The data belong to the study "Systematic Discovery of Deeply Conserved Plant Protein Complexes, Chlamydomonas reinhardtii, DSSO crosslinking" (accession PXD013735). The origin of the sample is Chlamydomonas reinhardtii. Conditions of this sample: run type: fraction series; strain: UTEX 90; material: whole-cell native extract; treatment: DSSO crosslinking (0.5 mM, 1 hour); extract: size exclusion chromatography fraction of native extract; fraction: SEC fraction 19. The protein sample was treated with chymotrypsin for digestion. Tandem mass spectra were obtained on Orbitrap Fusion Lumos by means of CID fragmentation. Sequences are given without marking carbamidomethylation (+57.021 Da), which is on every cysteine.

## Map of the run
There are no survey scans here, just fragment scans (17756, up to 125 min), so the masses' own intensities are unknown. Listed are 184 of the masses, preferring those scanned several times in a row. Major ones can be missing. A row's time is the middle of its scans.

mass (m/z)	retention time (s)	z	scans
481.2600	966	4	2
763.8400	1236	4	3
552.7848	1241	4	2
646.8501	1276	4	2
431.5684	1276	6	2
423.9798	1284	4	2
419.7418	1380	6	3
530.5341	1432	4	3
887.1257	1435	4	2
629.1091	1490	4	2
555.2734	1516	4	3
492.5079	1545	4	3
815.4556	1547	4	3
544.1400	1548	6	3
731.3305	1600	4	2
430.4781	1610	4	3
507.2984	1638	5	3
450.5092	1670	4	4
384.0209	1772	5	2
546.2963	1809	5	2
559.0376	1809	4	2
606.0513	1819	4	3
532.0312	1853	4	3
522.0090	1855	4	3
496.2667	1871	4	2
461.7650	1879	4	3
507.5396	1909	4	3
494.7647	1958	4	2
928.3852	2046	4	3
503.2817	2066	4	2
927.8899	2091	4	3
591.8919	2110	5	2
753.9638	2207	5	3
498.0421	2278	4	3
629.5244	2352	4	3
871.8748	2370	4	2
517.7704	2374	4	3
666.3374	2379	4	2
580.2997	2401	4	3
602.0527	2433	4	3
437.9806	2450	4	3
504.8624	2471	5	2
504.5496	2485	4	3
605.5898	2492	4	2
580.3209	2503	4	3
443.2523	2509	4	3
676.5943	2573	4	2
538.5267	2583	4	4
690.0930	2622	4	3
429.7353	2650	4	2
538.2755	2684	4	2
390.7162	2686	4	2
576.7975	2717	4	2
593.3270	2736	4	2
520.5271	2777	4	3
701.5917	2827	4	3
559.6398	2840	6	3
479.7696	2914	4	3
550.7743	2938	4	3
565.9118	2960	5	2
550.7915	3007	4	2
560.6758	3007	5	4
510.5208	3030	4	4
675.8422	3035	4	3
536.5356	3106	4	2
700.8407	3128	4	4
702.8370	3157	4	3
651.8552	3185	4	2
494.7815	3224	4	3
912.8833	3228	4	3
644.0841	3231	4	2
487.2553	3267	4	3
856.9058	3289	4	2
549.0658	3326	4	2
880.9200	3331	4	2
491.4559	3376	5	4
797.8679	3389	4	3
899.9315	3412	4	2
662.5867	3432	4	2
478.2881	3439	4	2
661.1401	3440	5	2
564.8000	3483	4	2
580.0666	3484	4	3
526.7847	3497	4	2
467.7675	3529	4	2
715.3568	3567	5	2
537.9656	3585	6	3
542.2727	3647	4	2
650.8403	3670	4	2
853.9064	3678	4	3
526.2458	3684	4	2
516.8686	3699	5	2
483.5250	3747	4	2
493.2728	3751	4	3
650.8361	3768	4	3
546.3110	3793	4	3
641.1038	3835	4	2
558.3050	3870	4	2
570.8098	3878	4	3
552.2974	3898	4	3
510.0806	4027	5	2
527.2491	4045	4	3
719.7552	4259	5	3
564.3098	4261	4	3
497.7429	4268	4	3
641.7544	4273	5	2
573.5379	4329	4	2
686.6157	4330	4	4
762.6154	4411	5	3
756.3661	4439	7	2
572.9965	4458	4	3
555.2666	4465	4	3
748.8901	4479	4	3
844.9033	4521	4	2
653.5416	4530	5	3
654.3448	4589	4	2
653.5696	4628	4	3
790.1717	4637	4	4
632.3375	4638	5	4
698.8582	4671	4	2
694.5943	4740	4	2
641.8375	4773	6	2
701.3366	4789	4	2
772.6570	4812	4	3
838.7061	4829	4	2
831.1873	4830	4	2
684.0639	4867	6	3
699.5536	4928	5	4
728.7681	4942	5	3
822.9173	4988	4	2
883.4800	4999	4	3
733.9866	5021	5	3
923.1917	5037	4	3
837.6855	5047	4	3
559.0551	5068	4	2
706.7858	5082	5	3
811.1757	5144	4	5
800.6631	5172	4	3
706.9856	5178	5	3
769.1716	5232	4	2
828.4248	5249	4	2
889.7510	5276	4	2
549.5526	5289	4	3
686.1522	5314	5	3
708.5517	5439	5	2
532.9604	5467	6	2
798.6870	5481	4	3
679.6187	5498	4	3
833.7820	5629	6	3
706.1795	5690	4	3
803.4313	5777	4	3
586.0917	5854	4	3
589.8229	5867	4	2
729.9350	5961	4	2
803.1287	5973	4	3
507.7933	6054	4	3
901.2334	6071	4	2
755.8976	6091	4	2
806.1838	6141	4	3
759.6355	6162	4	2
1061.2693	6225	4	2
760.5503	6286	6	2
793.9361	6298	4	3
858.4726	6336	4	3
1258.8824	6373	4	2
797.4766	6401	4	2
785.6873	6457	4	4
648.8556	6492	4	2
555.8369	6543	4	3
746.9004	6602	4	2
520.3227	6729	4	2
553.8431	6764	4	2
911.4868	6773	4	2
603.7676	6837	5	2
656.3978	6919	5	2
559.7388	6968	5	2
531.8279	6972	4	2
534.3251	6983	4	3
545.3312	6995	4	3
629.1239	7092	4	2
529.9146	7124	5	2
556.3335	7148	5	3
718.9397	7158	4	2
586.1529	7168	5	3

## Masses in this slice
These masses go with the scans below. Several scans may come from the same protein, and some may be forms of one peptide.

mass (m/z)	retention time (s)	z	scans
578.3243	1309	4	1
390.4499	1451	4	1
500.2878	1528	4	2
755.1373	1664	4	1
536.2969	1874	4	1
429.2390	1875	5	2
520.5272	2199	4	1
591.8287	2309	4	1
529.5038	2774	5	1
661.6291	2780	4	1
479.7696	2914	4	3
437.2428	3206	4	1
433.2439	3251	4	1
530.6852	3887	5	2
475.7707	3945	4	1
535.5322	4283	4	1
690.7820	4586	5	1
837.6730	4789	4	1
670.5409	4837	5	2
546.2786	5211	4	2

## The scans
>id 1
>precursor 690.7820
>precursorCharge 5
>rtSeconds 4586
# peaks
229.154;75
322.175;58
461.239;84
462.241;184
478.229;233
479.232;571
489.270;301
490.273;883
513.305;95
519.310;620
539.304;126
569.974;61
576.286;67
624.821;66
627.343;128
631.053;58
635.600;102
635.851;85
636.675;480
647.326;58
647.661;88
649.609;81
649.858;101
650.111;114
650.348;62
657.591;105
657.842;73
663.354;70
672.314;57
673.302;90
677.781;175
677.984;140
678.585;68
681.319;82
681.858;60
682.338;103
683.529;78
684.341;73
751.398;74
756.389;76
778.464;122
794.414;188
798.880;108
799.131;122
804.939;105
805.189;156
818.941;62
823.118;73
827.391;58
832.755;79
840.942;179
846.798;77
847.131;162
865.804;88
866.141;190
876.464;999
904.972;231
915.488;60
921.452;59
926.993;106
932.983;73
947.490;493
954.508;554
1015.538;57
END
Best candidate: none found

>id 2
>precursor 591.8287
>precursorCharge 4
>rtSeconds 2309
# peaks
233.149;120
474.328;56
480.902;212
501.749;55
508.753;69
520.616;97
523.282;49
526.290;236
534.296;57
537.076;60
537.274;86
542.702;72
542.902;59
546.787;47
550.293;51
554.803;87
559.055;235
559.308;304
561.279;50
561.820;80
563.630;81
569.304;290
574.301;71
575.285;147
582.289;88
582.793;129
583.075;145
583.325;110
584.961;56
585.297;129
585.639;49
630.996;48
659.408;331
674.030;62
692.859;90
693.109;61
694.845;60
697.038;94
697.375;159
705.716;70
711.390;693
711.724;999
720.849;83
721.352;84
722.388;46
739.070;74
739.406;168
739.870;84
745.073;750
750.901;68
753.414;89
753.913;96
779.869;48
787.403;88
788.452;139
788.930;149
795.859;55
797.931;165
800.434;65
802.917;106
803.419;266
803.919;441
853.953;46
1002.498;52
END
Best candidate: HRLATAAIEKTAAGNAEGQKITL
P(correct): 90%
Assigned peaks: 233.149 is y2, 474.328 is y4, 526.290 is b16 3+, 569.304 is b17 3+, 630.996 is b19 3+, 659.408 is y6, 711.390 is b21 3+, 711.724 is b21 3+ isotope, 745.073 is b22 3+, 753.414 is b15 2+, 753.913 is b15 2+ isotope, 788.452 is y7, 788.930 is b16 2+

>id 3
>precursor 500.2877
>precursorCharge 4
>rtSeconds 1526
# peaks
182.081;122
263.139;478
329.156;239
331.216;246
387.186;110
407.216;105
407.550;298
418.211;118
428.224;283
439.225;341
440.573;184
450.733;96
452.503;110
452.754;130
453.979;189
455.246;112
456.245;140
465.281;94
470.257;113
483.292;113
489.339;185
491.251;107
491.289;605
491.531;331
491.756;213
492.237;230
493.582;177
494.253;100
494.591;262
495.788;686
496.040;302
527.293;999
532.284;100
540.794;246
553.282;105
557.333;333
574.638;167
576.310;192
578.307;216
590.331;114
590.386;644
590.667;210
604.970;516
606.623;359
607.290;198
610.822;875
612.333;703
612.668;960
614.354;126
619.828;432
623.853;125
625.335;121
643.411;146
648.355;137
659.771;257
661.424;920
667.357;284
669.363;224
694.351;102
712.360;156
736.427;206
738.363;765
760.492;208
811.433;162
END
Best candidate: RGDVVPKDVNASVATIKTK
P(correct): 99%
Assigned peaks: 329.156 is b3, 331.216 is y6 2+, 428.224 is b4, 470.257 is b14 3+, 489.339 is y4, 491.289 is y14 3+, 495.788 is parent-H2O 4+, 496.040 is parent-H2O 4+ isotope, 527.293 is b5, 532.284 is b10-NH3 2+, 540.794 is b10 2+, 557.333 is y16 3+, 576.310 is b11 2+, 590.386 is y5, 610.822 is b12-H2O 2+, 619.828 is b12 2+, 623.853 is y12 2+, 643.411 is y6-H2O, 661.424 is y6, 669.363 is b13 2+, 736.427 is y14 2+, 760.492 is y7

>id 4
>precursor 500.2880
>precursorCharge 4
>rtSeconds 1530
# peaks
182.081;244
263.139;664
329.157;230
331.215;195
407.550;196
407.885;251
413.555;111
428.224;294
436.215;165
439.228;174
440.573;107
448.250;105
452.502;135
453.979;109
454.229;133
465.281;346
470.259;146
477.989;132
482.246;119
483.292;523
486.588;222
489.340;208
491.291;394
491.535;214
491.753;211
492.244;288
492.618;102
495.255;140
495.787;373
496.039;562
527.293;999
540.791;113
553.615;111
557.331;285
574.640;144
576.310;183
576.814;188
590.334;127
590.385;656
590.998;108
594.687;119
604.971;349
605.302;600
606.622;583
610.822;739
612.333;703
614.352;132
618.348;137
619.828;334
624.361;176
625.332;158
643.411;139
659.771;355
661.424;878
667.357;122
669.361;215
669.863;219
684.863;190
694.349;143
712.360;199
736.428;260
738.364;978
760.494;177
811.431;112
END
Same precursor as scan 3 and at about the same time. Recurring here: scan 3's y4, y5, y6, y6 2+, y7, y14 2+, y14 3+ and y16 3+.
Best candidate: RGDVVPKDVNASVATIKTK
P(correct): 99%
Assigned peaks: 329.157 is b3, 331.215 is y6 2+, 413.555 is b12 3+, 428.224 is b4, 470.259 is b14 3+, 489.340 is y4, 491.291 is y14 3+, 495.787 is parent-H2O 4+, 496.039 is parent-NH3 4+, 527.293 is b5, 540.791 is b10 2+, 557.331 is y16 3+, 576.310 is b11 2+, 576.814 is b11 2+ isotope, 590.385 is y5, 610.822 is b12-H2O 2+, 619.828 is b12 2+, 625.332 is int PKDVNA, 643.411 is y6-H2O, 661.424 is y6, 669.361 is b13 2+, 669.863 is b13 2+ isotope, 736.428 is y14 2+, 760.494 is y7

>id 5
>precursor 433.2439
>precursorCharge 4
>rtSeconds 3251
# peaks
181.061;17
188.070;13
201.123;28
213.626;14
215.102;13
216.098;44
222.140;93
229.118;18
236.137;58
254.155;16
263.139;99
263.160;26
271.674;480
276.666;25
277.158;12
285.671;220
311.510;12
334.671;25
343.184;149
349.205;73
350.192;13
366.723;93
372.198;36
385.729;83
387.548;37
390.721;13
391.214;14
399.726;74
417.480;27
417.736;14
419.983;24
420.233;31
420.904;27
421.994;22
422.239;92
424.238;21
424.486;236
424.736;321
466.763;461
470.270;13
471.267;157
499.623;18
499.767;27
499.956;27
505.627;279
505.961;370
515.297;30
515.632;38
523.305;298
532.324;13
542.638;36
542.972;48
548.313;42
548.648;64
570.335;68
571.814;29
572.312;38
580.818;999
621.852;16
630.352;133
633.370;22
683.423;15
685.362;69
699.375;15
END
Best candidate: SQRVVDLAEVTAKKW
P(correct): 99%
Assigned peaks: 201.123 is int VT, 215.102 is int VD, 216.098 is b2, 229.118 is int DL, 236.137 is b4 2+, 276.666 is b5-H2O 2+, 277.158 is b5-NH3 2+, 285.671 is b5 2+, 311.510 is y8 3+, 334.671 is b6-NH3 2+, 343.184 is b6 2+, 349.205 is y9 3+, 366.723 is y6 2+, 372.198 is b3, 387.548 is y10 3+, 390.721 is b7-H2O 2+, 391.214 is b7-NH3 2+, 399.726 is b7 2+, 422.239 is y7-H2O 2+, 466.763 is y8 2+, 470.270 is int RVVD, 471.267 is b4, 499.767 is b9 2+, 505.627 is y13 3+, 505.961 is y13 3+ isotope, 515.297 is y4-NH3, 523.305 is y9 2+, 532.324 is y4, 548.313 is y14 3+, 548.648 is y14 3+ isotope, 570.335 is b5, 571.814 is y10-H2O 2+, 572.312 is y10-H2O 2+ isotope, 580.818 is y10 2+, 630.352 is y11 2+, 633.370 is y5, 685.362 is b6

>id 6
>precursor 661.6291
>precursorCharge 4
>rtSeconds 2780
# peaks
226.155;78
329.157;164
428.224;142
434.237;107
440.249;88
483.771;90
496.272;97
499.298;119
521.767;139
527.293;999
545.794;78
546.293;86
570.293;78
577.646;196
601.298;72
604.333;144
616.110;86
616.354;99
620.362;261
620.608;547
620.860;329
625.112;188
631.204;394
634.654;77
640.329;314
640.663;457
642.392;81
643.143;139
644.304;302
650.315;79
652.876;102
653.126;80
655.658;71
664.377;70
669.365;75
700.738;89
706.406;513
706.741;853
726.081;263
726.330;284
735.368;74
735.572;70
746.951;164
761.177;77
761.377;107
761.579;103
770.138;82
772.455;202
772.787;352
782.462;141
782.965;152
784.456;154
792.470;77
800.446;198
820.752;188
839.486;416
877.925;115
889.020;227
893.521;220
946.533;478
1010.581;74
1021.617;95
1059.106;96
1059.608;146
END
Relative to scan 4, this peptide measures about 645.36 Da heavier. Recurring here: scan 4's b3, b4, b5 and b13 2+. Shifted by that mass, divided by the ion's charge: that scan's y14 2+ to 1059.106 (y19 2+ here), y14 3+ to 706.406 (y19 3+ here), y16 3+ to 772.455 (y21 3+ here).
Best candidate: RGDVVPKDVNASVATIKTKRTIQF
P(correct): 99%
Assigned peaks: 329.157 is b3, 428.224 is b4, 434.237 is b8 2+, 440.249 is int VPKD, 483.771 is b9 2+, 499.298 is a5, 527.293 is b5, 664.377 is y5, 669.365 is b13 2+, 706.406 is y19 3+, 706.741 is y19 3+ isotope, 746.951 is y13 2+, 772.455 is y21 3+, 772.787 is y21 3+ isotope, 782.462 is y14 2+, 782.965 is y14 2+ isotope, 792.470 is y6, 839.486 is y15 2+, 889.020 is y16 2+, 893.521 is y7, 946.533 is y17 2+, 1010.581 is y18 2+, 1021.617 is y8, 1059.106 is y19 2+, 1059.608 is b20-H2O 2+

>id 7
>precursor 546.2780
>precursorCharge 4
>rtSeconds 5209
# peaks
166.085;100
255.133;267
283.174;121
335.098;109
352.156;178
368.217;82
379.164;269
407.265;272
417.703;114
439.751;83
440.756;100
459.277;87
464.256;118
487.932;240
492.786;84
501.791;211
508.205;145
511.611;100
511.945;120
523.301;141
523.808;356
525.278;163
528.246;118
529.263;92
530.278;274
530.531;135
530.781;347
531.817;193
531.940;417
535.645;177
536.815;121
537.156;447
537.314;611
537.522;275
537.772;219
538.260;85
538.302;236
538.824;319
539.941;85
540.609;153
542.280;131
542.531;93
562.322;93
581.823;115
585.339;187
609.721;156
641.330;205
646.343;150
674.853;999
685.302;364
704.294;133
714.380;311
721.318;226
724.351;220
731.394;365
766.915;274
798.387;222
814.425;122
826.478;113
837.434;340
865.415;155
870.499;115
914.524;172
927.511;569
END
Best candidate: M[Oxidation]ISNSTAIGEIFSRLDHKF
P(correct): 90%
Assigned peaks: 166.085 is y1, 487.932 is y12 3+, 511.611 is y13 3+, 511.945 is y13 3+ isotope, 525.278 is y8 2+, 530.278 is parent-CH4SO 4+, 530.531 is parent-CH4SO 4+ isotope, 581.823 is y9 2+, 641.330 is y17 3+, 646.343 is y10 2+, 674.853 is y11 2+, 704.294 is b7-NH3, 721.318 is b7, 731.394 is y12 2+, 766.915 is y13 2+

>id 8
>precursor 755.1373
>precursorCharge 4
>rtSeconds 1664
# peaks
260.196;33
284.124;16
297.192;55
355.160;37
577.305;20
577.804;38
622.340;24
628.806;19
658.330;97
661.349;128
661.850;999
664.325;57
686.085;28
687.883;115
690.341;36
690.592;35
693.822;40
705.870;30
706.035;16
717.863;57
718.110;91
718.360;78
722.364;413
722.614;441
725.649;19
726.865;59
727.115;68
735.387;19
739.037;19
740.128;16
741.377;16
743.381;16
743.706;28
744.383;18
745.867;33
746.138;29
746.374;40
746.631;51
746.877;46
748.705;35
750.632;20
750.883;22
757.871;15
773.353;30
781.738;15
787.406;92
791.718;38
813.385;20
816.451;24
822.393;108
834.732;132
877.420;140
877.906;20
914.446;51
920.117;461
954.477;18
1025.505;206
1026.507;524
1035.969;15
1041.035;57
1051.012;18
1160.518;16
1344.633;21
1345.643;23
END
Best candidate: RFAPGEDREAQEKETRLTEEEQKKL
P(correct): 90%
Assigned peaks: 260.196 is y2, 284.124 is int PGE, 355.160 is int APGE, 658.330 is b6, 687.883 is y11 2+, 693.822 is b12 2+, 748.705 is b19 3+, 750.632 is parent-H2O 4+, 750.883 is parent-NH3 4+, 757.871 is b13 2+, 773.353 is b7, 787.406 is y19 3+, 791.718 is b20 3+, 813.385 is b14-H2O 2+, 816.451 is y13 2+, 822.393 is b14 2+, 834.732 is b21 3+, 877.420 is b22 3+, 920.117 is b23 3+, 954.477 is y24 3+

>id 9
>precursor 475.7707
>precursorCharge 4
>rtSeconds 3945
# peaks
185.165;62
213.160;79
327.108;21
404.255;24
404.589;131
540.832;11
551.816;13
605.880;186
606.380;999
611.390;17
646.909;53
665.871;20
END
Best candidate: SQRVVDLAEVTAKKWVA
P(correct): 60%
Assigned peaks: 551.816 is y10 2+, 665.871 is y12 2+

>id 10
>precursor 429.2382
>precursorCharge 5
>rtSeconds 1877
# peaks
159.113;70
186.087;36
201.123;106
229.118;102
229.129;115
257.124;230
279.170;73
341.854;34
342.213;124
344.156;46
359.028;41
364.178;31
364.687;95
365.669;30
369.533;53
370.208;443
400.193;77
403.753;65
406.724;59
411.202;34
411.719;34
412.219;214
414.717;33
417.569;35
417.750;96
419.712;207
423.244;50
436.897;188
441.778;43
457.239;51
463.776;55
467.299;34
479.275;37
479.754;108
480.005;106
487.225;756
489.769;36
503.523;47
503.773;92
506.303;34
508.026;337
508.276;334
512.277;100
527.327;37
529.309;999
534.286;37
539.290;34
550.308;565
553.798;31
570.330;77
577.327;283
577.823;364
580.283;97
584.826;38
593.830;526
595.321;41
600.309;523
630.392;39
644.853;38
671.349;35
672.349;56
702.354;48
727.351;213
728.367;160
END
Best candidate: IIRSINHPEEVQETVHKL
P(correct): 60%
Assigned peaks: 417.750 is b7 2+, 436.897 is y11 3+, 595.321 is b10 2+, 644.853 is b11 2+

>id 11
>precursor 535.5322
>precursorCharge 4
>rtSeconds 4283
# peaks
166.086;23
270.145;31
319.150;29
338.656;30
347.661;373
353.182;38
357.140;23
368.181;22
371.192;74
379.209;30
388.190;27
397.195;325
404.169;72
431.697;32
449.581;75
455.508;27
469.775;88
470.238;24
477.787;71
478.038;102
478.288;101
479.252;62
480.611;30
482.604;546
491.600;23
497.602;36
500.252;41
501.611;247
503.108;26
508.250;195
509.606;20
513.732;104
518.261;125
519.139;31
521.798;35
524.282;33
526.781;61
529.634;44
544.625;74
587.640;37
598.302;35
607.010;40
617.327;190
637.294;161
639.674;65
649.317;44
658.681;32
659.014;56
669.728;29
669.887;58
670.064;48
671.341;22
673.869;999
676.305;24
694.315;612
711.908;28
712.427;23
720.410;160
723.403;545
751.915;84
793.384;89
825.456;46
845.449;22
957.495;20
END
Best candidate: KYLEDIRSEVLVGEERGF
P(correct): 99%
Assigned peaks: 166.086 is y1, 319.150 is y5 2+, 338.656 is y6-H2O 2+, 347.661 is y6 2+, 379.209 is y3, 388.190 is y7-H2O 2+, 397.195 is y7 2+, 449.581 is b11 3+, 482.604 is b12 3+, 497.602 is y13 3+, 501.611 is b13 3+, 508.250 is y4, 544.625 is b14 3+, 587.640 is b15 3+, 617.327 is b10 2+, 637.294 is y5, 639.674 is b16 3+, 649.317 is b5, 658.681 is b17 3+, 659.014 is b17 3+ isotope, 673.869 is b11 2+, 676.305 is y6-H2O, 694.315 is y6, 723.403 is b12 2+, 751.915 is b13 2+, 793.384 is y7

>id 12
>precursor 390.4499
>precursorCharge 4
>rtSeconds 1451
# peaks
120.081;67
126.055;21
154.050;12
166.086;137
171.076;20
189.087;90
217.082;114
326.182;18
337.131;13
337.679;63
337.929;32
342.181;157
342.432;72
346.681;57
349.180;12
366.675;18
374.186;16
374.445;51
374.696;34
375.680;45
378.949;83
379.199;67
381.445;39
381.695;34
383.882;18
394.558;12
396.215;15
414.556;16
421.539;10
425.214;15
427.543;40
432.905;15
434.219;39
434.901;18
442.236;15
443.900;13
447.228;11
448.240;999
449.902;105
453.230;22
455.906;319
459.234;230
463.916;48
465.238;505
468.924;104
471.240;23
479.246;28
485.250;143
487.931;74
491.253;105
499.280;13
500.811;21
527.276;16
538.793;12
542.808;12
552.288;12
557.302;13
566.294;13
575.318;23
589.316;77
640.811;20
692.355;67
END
Best candidate: SETGAGKHVPRCIF
P(correct): 99%
Assigned peaks: 120.081 is imm(F), 166.086 is y1, 189.087 is a2, 217.082 is b2, 346.681 is y5 2+, 375.680 is b8-H2O 2+, 396.215 is y6 2+, 414.556 is y11 3+, 425.214 is b9-H2O 2+, 427.543 is b12 3+, 434.219 is b9 2+, 448.240 is y12 3+, 465.238 is b13 3+, 491.253 is y13 3+, 527.276 is int PRCI, 552.288 is b11-NH3 2+, 557.302 is y9 2+, 640.811 is b12 2+, 692.355 is y5

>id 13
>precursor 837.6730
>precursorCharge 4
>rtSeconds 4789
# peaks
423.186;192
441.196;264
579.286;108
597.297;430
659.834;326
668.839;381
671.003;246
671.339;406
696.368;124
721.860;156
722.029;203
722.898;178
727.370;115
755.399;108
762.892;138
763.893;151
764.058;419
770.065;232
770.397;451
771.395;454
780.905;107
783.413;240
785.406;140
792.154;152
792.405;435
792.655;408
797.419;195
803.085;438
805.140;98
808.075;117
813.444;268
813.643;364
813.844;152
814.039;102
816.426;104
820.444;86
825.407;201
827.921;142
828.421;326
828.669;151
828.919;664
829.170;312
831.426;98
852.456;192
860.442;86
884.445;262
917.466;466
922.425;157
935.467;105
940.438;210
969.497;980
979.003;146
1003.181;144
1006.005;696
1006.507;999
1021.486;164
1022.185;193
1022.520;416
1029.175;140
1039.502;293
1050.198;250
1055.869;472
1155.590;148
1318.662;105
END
Best candidate: SETGAGKHVPRCIFLDLEPTVVDEVRTGTY selected as M+1
P(correct): 90%
Assigned peaks: 423.186 is y4-H2O, 441.196 is y4, 579.286 is y5-H2O, 597.297 is y5, 659.834 is y12-H2O 2+, 668.839 is y12 2+, 671.003 is b18 3+, 671.339 is b18 3+ isotope, 696.368 is y6, 770.065 is b21 3+, 770.397 is b21 3+ isotope, 780.905 is y14-H2O 2+, 803.085 is b22 3+, 825.407 is y7, 860.442 is y22 3+, 884.445 is b24 3+, 917.466 is b25 3+, 922.425 is y8-H2O, 940.438 is y8, 969.497 is b26 3+, 1003.181 is b27 3+, 1006.005 is b18 2+, 1006.507 is b18 2+ isotope, 1021.486 is y9-H2O, 1022.185 is b28 3+, 1022.520 is b28 3+ isotope, 1039.502 is y9, 1055.869 is b29 3+, 1318.662 is y12-H2O

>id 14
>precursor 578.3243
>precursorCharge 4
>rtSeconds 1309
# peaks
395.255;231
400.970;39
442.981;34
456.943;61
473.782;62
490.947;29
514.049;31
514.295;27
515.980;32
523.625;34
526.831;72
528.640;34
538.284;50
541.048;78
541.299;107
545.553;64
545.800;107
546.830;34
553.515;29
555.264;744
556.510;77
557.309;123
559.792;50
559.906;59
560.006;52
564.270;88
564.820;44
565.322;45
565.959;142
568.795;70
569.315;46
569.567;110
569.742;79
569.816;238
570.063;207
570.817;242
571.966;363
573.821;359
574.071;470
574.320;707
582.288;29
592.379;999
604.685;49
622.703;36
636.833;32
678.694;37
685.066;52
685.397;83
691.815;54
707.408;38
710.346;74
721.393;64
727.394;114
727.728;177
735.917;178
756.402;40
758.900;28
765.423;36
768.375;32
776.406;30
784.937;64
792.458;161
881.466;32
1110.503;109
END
Best candidate: QENKVQIGDDPKVKRSVEKL
P(correct): 90%
Assigned peaks: 395.255 is y10 3+, 490.947 is y13 3+, 514.049 is y18 4+, 514.295 is y18 4+ isotope, 528.640 is y14 3+, 555.264 is b10-H2O 2+, 564.270 is b10 2+, 573.821 is parent-H2O 4+, 574.071 is parent-NH3 4+, 574.320 is parent-NH3 4+ isotope, 582.288 is b5-NH3, 592.379 is y10 2+, 685.066 is y18 3+, 685.397 is y18 3+ isotope, 707.408 is y12 2+, 710.346 is b6-NH3, 735.917 is y13 2+, 792.458 is y14 2+, 1110.503 is b10-NH3

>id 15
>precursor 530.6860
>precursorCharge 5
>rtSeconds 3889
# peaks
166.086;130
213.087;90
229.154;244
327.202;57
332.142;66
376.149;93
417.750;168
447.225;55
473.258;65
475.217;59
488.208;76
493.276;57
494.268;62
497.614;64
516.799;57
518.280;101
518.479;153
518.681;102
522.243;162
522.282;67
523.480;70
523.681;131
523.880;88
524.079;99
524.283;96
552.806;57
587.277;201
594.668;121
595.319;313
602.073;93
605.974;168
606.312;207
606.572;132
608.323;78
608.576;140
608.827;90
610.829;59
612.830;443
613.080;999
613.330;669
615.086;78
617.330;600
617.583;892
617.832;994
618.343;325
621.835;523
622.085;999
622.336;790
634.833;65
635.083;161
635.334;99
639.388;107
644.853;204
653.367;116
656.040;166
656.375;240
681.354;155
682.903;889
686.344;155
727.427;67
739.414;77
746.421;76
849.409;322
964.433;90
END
Best candidate: IIRSINHPEEVQETVHKLASTTF
P(correct): 90%
Assigned peaks: 166.086 is y1, 417.750 is b7 2+, 493.276 is y9-H2O 2+, 522.282 is b9-NH3 2+, 552.806 is y10 2+, 595.319 is b10 2+, 605.974 is y16 3+, 606.312 is y16 3+ isotope, 608.323 is y11-H2O 2+, 608.827 is y11-H2O 2+ isotope, 617.330 is y11 2+, 644.853 is b11 2+, 681.354 is y12 2+

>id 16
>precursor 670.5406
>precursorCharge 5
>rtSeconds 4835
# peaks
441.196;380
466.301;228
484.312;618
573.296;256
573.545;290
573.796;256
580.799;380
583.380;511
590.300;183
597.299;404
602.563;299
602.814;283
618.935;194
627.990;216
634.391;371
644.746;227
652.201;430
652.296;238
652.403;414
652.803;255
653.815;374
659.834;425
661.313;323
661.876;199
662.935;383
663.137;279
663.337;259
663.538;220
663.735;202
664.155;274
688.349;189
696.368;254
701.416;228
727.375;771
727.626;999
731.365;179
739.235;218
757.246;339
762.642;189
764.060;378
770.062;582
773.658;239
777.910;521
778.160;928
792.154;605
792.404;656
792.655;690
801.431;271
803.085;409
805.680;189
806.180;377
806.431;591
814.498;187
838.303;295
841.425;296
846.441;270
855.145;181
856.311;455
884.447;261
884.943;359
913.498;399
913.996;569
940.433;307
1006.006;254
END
Best candidate: SETGAGKHVPRCIFLDLEPTVVDEVRTGTY selected as M+2
P(correct): 90%
Assigned peaks: 441.196 is y4, 590.300 is b16 3+, 597.299 is y5, 627.990 is b17 3+, 659.834 is y12-H2O 2+, 688.349 is b13-H2O 2+, 696.368 is y6, 770.062 is b21 3+, 803.085 is b22 3+, 841.425 is b23 3+, 884.447 is b24 3+, 884.943 is b16 2+, 940.433 is y8, 1006.006 is b18 2+

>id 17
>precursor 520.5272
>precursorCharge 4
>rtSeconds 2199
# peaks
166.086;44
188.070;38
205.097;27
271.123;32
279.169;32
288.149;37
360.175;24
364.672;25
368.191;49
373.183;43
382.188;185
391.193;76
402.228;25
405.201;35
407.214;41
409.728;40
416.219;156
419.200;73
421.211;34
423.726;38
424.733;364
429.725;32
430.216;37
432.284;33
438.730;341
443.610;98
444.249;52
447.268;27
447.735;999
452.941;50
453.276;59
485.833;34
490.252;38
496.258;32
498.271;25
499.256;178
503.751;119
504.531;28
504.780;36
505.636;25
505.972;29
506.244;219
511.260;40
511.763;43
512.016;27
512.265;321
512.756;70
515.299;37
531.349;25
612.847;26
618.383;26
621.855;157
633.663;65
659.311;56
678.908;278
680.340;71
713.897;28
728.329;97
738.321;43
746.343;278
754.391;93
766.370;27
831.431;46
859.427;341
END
Best candidate: M[Oxidation]YRGDVVPKDVNASVATIK
P(correct): 90%
Assigned peaks: 402.228 is y8 2+, 419.200 is b7 2+, 432.284 is y4, 504.531 is parent-CH4SO 4+, 504.780 is parent-CH4SO 4+ isotope, 531.349 is y5, 612.847 is y12-H2O 2+, 618.383 is y6, 621.855 is y12 2+, 738.321 is b6, 766.370 is b14-NH3 2+

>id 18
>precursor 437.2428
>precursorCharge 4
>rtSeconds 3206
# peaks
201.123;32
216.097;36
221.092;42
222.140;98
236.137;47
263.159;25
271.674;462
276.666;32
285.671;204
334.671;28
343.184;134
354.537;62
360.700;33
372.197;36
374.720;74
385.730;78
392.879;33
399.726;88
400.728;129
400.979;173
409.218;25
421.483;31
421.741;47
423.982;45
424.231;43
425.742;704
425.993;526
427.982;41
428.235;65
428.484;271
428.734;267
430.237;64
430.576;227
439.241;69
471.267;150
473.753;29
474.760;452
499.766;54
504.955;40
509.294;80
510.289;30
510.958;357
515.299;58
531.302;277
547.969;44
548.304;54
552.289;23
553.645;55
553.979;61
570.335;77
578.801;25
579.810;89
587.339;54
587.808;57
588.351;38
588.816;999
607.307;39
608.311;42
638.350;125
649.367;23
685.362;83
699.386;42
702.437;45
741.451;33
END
Compared with scan 5, this peptide measures about 16.00 Da heavier. Recurring here: scan 5's b4, b4 2+, b5, b5 2+, b6, b6 2+, b7 2+ and b9 2+. Shifted by that mass, divided by the ion's charge: that scan's y5 to 649.367, y6 2+ to 374.720, y8 2+ to 474.760, y9 2+ to 531.302, y9 3+ to 354.537.
Best candidate: SQRVVDLAEVTAKKW[Oxidation]
P(correct): 90%
Assigned peaks: 201.123 is int VT, 216.097 is b2, 221.092 is y1, 236.137 is b4 2+, 276.666 is b5-H2O 2+, 285.671 is b5 2+, 334.671 is b6-NH3 2+, 343.184 is b6 2+, 354.537 is y9 3+, 372.197 is b3, 374.720 is y6 2+, 392.879 is y10 3+, 399.726 is b7 2+, 430.237 is y7-H2O 2+, 439.241 is y7 2+, 471.267 is b4, 474.760 is y8 2+, 499.766 is b9 2+, 509.294 is b14 3+, 510.958 is y13 3+, 531.302 is y9 2+, 553.645 is y14 3+, 553.979 is y14 3+ isotope, 570.335 is b5, 579.810 is y10-H2O 2+, 588.816 is y10 2+, 638.350 is y11 2+, 649.367 is y5, 685.362 is b6, 699.386 is b13 2+

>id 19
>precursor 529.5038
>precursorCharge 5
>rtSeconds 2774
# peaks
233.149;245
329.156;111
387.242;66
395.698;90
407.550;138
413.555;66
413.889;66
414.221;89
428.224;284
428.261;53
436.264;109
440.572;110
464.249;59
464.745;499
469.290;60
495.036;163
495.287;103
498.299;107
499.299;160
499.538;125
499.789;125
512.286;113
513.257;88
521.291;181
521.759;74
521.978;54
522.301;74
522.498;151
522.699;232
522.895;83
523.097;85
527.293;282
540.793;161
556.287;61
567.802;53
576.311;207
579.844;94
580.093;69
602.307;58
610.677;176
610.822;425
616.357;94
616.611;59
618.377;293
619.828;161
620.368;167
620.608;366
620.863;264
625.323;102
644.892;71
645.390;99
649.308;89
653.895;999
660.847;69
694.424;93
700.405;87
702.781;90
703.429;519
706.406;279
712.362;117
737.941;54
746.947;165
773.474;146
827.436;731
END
The same neutral mass as scan 6, in a different charge state and at about the same time. The peaks in common include scan 6's b3, b4, b5, y13 2+ and y19 3+.
Best candidate: RGDVVPKDVNASVATIKTKRTIQF
P(correct): 90%
Assigned peaks: 329.156 is b3, 413.555 is b12 3+, 413.889 is b12 3+ isotope, 414.221 is b12 3+ 2nd isotope, 428.224 is b4, 436.264 is y11 3+, 469.290 is y12 3+, 498.299 is y13 3+, 499.299 is a5, 521.978 is y14 3+, 527.293 is b5, 540.793 is b10 2+, 567.802 is b11-NH3 2+, 576.311 is b11 2+, 610.822 is b12-H2O 2+, 618.377 is y10 2+, 619.828 is b12 2+, 644.892 is y11-H2O 2+, 645.390 is y11-H2O 2+ isotope, 653.895 is y11 2+, 660.847 is b13-NH3 2+, 694.424 is y12-H2O 2+, 703.429 is y12 2+, 706.406 is y19 3+, 737.941 is y13-H2O 2+, 746.947 is y13 2+

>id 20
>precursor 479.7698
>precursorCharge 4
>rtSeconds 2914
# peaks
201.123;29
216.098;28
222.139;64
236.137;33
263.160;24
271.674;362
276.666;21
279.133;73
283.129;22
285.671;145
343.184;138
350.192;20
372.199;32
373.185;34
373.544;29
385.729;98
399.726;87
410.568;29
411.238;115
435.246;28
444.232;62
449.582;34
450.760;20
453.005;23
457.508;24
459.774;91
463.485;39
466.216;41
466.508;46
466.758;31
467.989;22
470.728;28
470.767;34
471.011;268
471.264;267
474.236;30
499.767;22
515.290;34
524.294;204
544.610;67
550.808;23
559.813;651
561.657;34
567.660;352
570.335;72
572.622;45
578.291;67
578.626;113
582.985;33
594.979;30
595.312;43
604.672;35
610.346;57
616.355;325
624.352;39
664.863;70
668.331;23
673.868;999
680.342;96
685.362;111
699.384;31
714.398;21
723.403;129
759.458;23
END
Compared with scan 18, this peptide measures about 170.11 Da heavier. Shared peaks include that scan's b4 2+, b5, b5 2+, b6, b6 2+, b7 2+, b9 2+ and b13 2+. Moved by the same mass, divided by the ion's charge: scan 18's y6 2+ to 459.774 (y8 2+ here), y7 2+ to 524.294 (y9 2+ here), y8 2+ to 559.813 (y10 2+ here), y9 2+ to 616.355 (y11 2+ here), y9 3+ to 411.238 (y11 3+ here).
Best candidate: SQRVVDLAEVTAKKW[Oxidation]VA
P(correct): 70%
Assigned peaks: 201.123 is int VT, 216.098 is b2, 236.137 is b4 2+, 276.666 is b5-H2O 2+, 285.671 is b5 2+, 343.184 is b6 2+, 372.199 is b3, 373.185 is y3-H2O, 373.544 is y10 3+, 399.726 is b7 2+, 411.238 is y11 3+, 435.246 is b8 2+, 449.582 is y12 3+, 459.774 is y8 2+, 471.264 is b4, 499.767 is b9 2+, 515.290 is y9-H2O 2+, 524.294 is y9 2+, 550.808 is y10-H2O 2+, 559.813 is y10 2+, 567.660 is y15 3+, 570.335 is b5, 610.346 is y16 3+, 616.355 is y11 2+, 664.863 is y12-H2O 2+, 668.331 is b6-NH3, 673.868 is y12 2+, 685.362 is b6, 699.384 is b13 2+, 714.398 is y13-H2O 2+, 723.403 is y13 2+

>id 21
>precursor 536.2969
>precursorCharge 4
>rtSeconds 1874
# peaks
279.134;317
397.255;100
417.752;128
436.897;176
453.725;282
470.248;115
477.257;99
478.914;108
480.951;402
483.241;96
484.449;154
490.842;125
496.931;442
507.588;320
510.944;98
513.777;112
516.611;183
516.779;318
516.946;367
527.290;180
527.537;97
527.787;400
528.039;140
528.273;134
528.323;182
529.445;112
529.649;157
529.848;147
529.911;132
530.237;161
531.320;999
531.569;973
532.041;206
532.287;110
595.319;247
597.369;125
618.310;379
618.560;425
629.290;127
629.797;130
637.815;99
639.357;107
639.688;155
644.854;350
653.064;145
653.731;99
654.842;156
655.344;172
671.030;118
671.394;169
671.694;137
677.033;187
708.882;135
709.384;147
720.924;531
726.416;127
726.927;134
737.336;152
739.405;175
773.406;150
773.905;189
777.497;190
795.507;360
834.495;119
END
Compared with scan 15, the neutral mass is about 507.24 Da lighter. The peaks in common include that scan's b7 2+, b10 2+ and b11 2+. Shifted by that mass, divided by the ion's charge: scan 15's y16 3+ to 436.897 (y11 3+ here).
Best candidate: IIRSINHPEEVQETVHKL
P(correct): 90%
Assigned peaks: 397.255 is y3, 417.752 is b7 2+, 436.897 is y11 3+, 532.041 is parent-NH3 4+, 532.287 is parent-NH3 4+ isotope, 595.319 is b10 2+, 597.369 is y5, 644.854 is b11 2+, 654.842 is y11 2+, 655.344 is y11 2+ isotope, 671.030 is b17 3+, 677.033 is y17 3+, 708.882 is b12 2+, 709.384 is y6-NH3, 726.416 is y6, 773.406 is b13 2+, 773.905 is b13 2+ isotope, 834.495 is b7

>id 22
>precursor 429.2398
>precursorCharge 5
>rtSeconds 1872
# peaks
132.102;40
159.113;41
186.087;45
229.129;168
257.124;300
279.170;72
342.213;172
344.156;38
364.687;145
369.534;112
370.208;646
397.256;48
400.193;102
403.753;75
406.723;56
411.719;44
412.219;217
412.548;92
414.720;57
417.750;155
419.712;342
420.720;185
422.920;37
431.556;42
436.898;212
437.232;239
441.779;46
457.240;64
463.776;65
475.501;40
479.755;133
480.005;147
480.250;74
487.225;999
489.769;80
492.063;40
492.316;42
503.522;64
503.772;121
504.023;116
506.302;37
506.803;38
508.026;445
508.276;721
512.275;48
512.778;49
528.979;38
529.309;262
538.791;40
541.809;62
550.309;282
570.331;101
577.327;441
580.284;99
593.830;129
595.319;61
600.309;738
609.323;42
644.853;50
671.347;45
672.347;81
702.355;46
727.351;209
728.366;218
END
Same neutral mass as scan 21, in a different charge state and at about the same time. Shared peaks include scan 21's b7 2+, b10 2+, b11 2+, y3 and y11 3+.
Best candidate: IIRSINHPEEVQETVHKL
P(correct): 90%
Assigned peaks: 132.102 is y1, 397.256 is y3, 417.750 is b7 2+, 436.898 is y11 3+, 437.232 is y11 3+ isotope, 595.319 is b10 2+, 644.853 is b11 2+

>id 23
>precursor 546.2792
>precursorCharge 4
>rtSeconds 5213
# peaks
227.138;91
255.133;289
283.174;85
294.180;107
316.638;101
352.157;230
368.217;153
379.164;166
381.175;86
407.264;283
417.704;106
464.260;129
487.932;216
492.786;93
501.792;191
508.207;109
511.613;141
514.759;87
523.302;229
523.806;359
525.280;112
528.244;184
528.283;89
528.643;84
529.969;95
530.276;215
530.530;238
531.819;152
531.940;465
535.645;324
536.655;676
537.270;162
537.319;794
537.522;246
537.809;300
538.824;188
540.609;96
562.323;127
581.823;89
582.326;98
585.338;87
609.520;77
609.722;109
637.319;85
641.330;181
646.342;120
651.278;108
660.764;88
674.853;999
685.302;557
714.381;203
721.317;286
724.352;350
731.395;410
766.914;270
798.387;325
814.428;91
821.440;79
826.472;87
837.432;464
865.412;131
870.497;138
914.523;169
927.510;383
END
Same precursor as scan 7 and at about the same time. Shared peaks include scan 7's y9 2+, y10 2+, y11 2+, y12 2+, y12 3+, y13 2+, y13 3+ and y17 3+.
Best candidate: M[Oxidation]ISNSTAIGEIFSRLDHKF
P(correct): 90%
Assigned peaks: 294.180 is y2, 487.932 is y12 3+, 511.613 is y13 3+, 525.280 is y8 2+, 530.276 is parent-CH4SO 4+, 530.530 is parent-CH4SO 4+ isotope, 581.823 is y9 2+, 582.326 is y9 2+ isotope, 641.330 is y17 3+, 646.342 is y10 2+, 674.853 is y11 2+, 721.317 is b7, 731.395 is y12 2+, 766.914 is y13 2+

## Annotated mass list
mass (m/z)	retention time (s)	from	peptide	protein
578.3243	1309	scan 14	QENKVQIGDDPKVKRSVEKL	Elongation factor 3 (A8ISZ1)
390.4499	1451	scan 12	SETGAGKHVPRCIF	TUBA2 (or a close relative)
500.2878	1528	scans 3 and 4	RGDVVPKDVNASVATIKTK	TUBA2 (or a close relative)
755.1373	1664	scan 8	RFAPGEDREAQEKETRLTEEEQKKL	Elongation factor 3 (A8ISZ1)
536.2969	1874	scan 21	IIRSINHPEEVQETVHKL	Elongation factor 3 (A8ISZ1)
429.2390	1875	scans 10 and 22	IIRSINHPEEVQETVHKL	Elongation factor 3 (A8ISZ1)
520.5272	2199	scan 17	M[Oxidation]YRGDVVPKDVNASVATIK	TUBA2 (or a close relative)
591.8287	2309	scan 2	HRLATAAIEKTAAGNAEGQKITL	H(+)-transporting two-sector ATPase (A8I164)
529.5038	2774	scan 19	RGDVVPKDVNASVATIKTKRTIQF	TUBA2 (or a close relative)
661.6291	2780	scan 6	RGDVVPKDVNASVATIKTKRTIQF	TUBA2 (or a close relative)
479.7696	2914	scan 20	SQRVVDLAEVTAKKW[Oxidation]VA (uncertain)	GAPA, if the peptide is right
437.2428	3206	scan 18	SQRVVDLAEVTAKKW[Oxidation]	GAPA
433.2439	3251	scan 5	SQRVVDLAEVTAKKW	GAPA
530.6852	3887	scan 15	IIRSINHPEEVQETVHKLASTTF	Elongation factor 3 (A8ISZ1)
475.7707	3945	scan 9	SQRVVDLAEVTAKKWVA (uncertain)	GAPA, if the peptide is right
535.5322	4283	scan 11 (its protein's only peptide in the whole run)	KYLEDIRSEVLVGEERGF	cnapl (rests on one peptide)
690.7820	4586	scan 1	not assigned	-
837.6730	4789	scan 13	SETGAGKHVPRCIFLDLEPTVVDEVRTGTY selected as M+1	TUBA2 (or a close relative)
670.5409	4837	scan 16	SETGAGKHVPRCIFLDLEPTVVDEVRTGTY selected as M+2	TUBA2 (or a close relative)
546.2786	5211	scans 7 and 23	M[Oxidation]ISNSTAIGEIFSRLDHKF	TUBA2 (or a close relative)

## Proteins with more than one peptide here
- Scans 3, 4, 6, 7, 12, 13, 16, 17, 19 and 23: 6 peptides of Tubulin alpha-2 chain (TUBA2, P09205). These scans cover residues 54-83, 318-343 and 377-395 of its 451 residues. Each could also come from a close relative.
- Scans 8, 14, 15, 21 and 22: 4 peptides of Elongation factor 3 (CHLRE_04g222700v5, A8ISZ1). These scans cover residues 225-247 and 780-824 of its 1053 residues. Scan 10 may belong here too.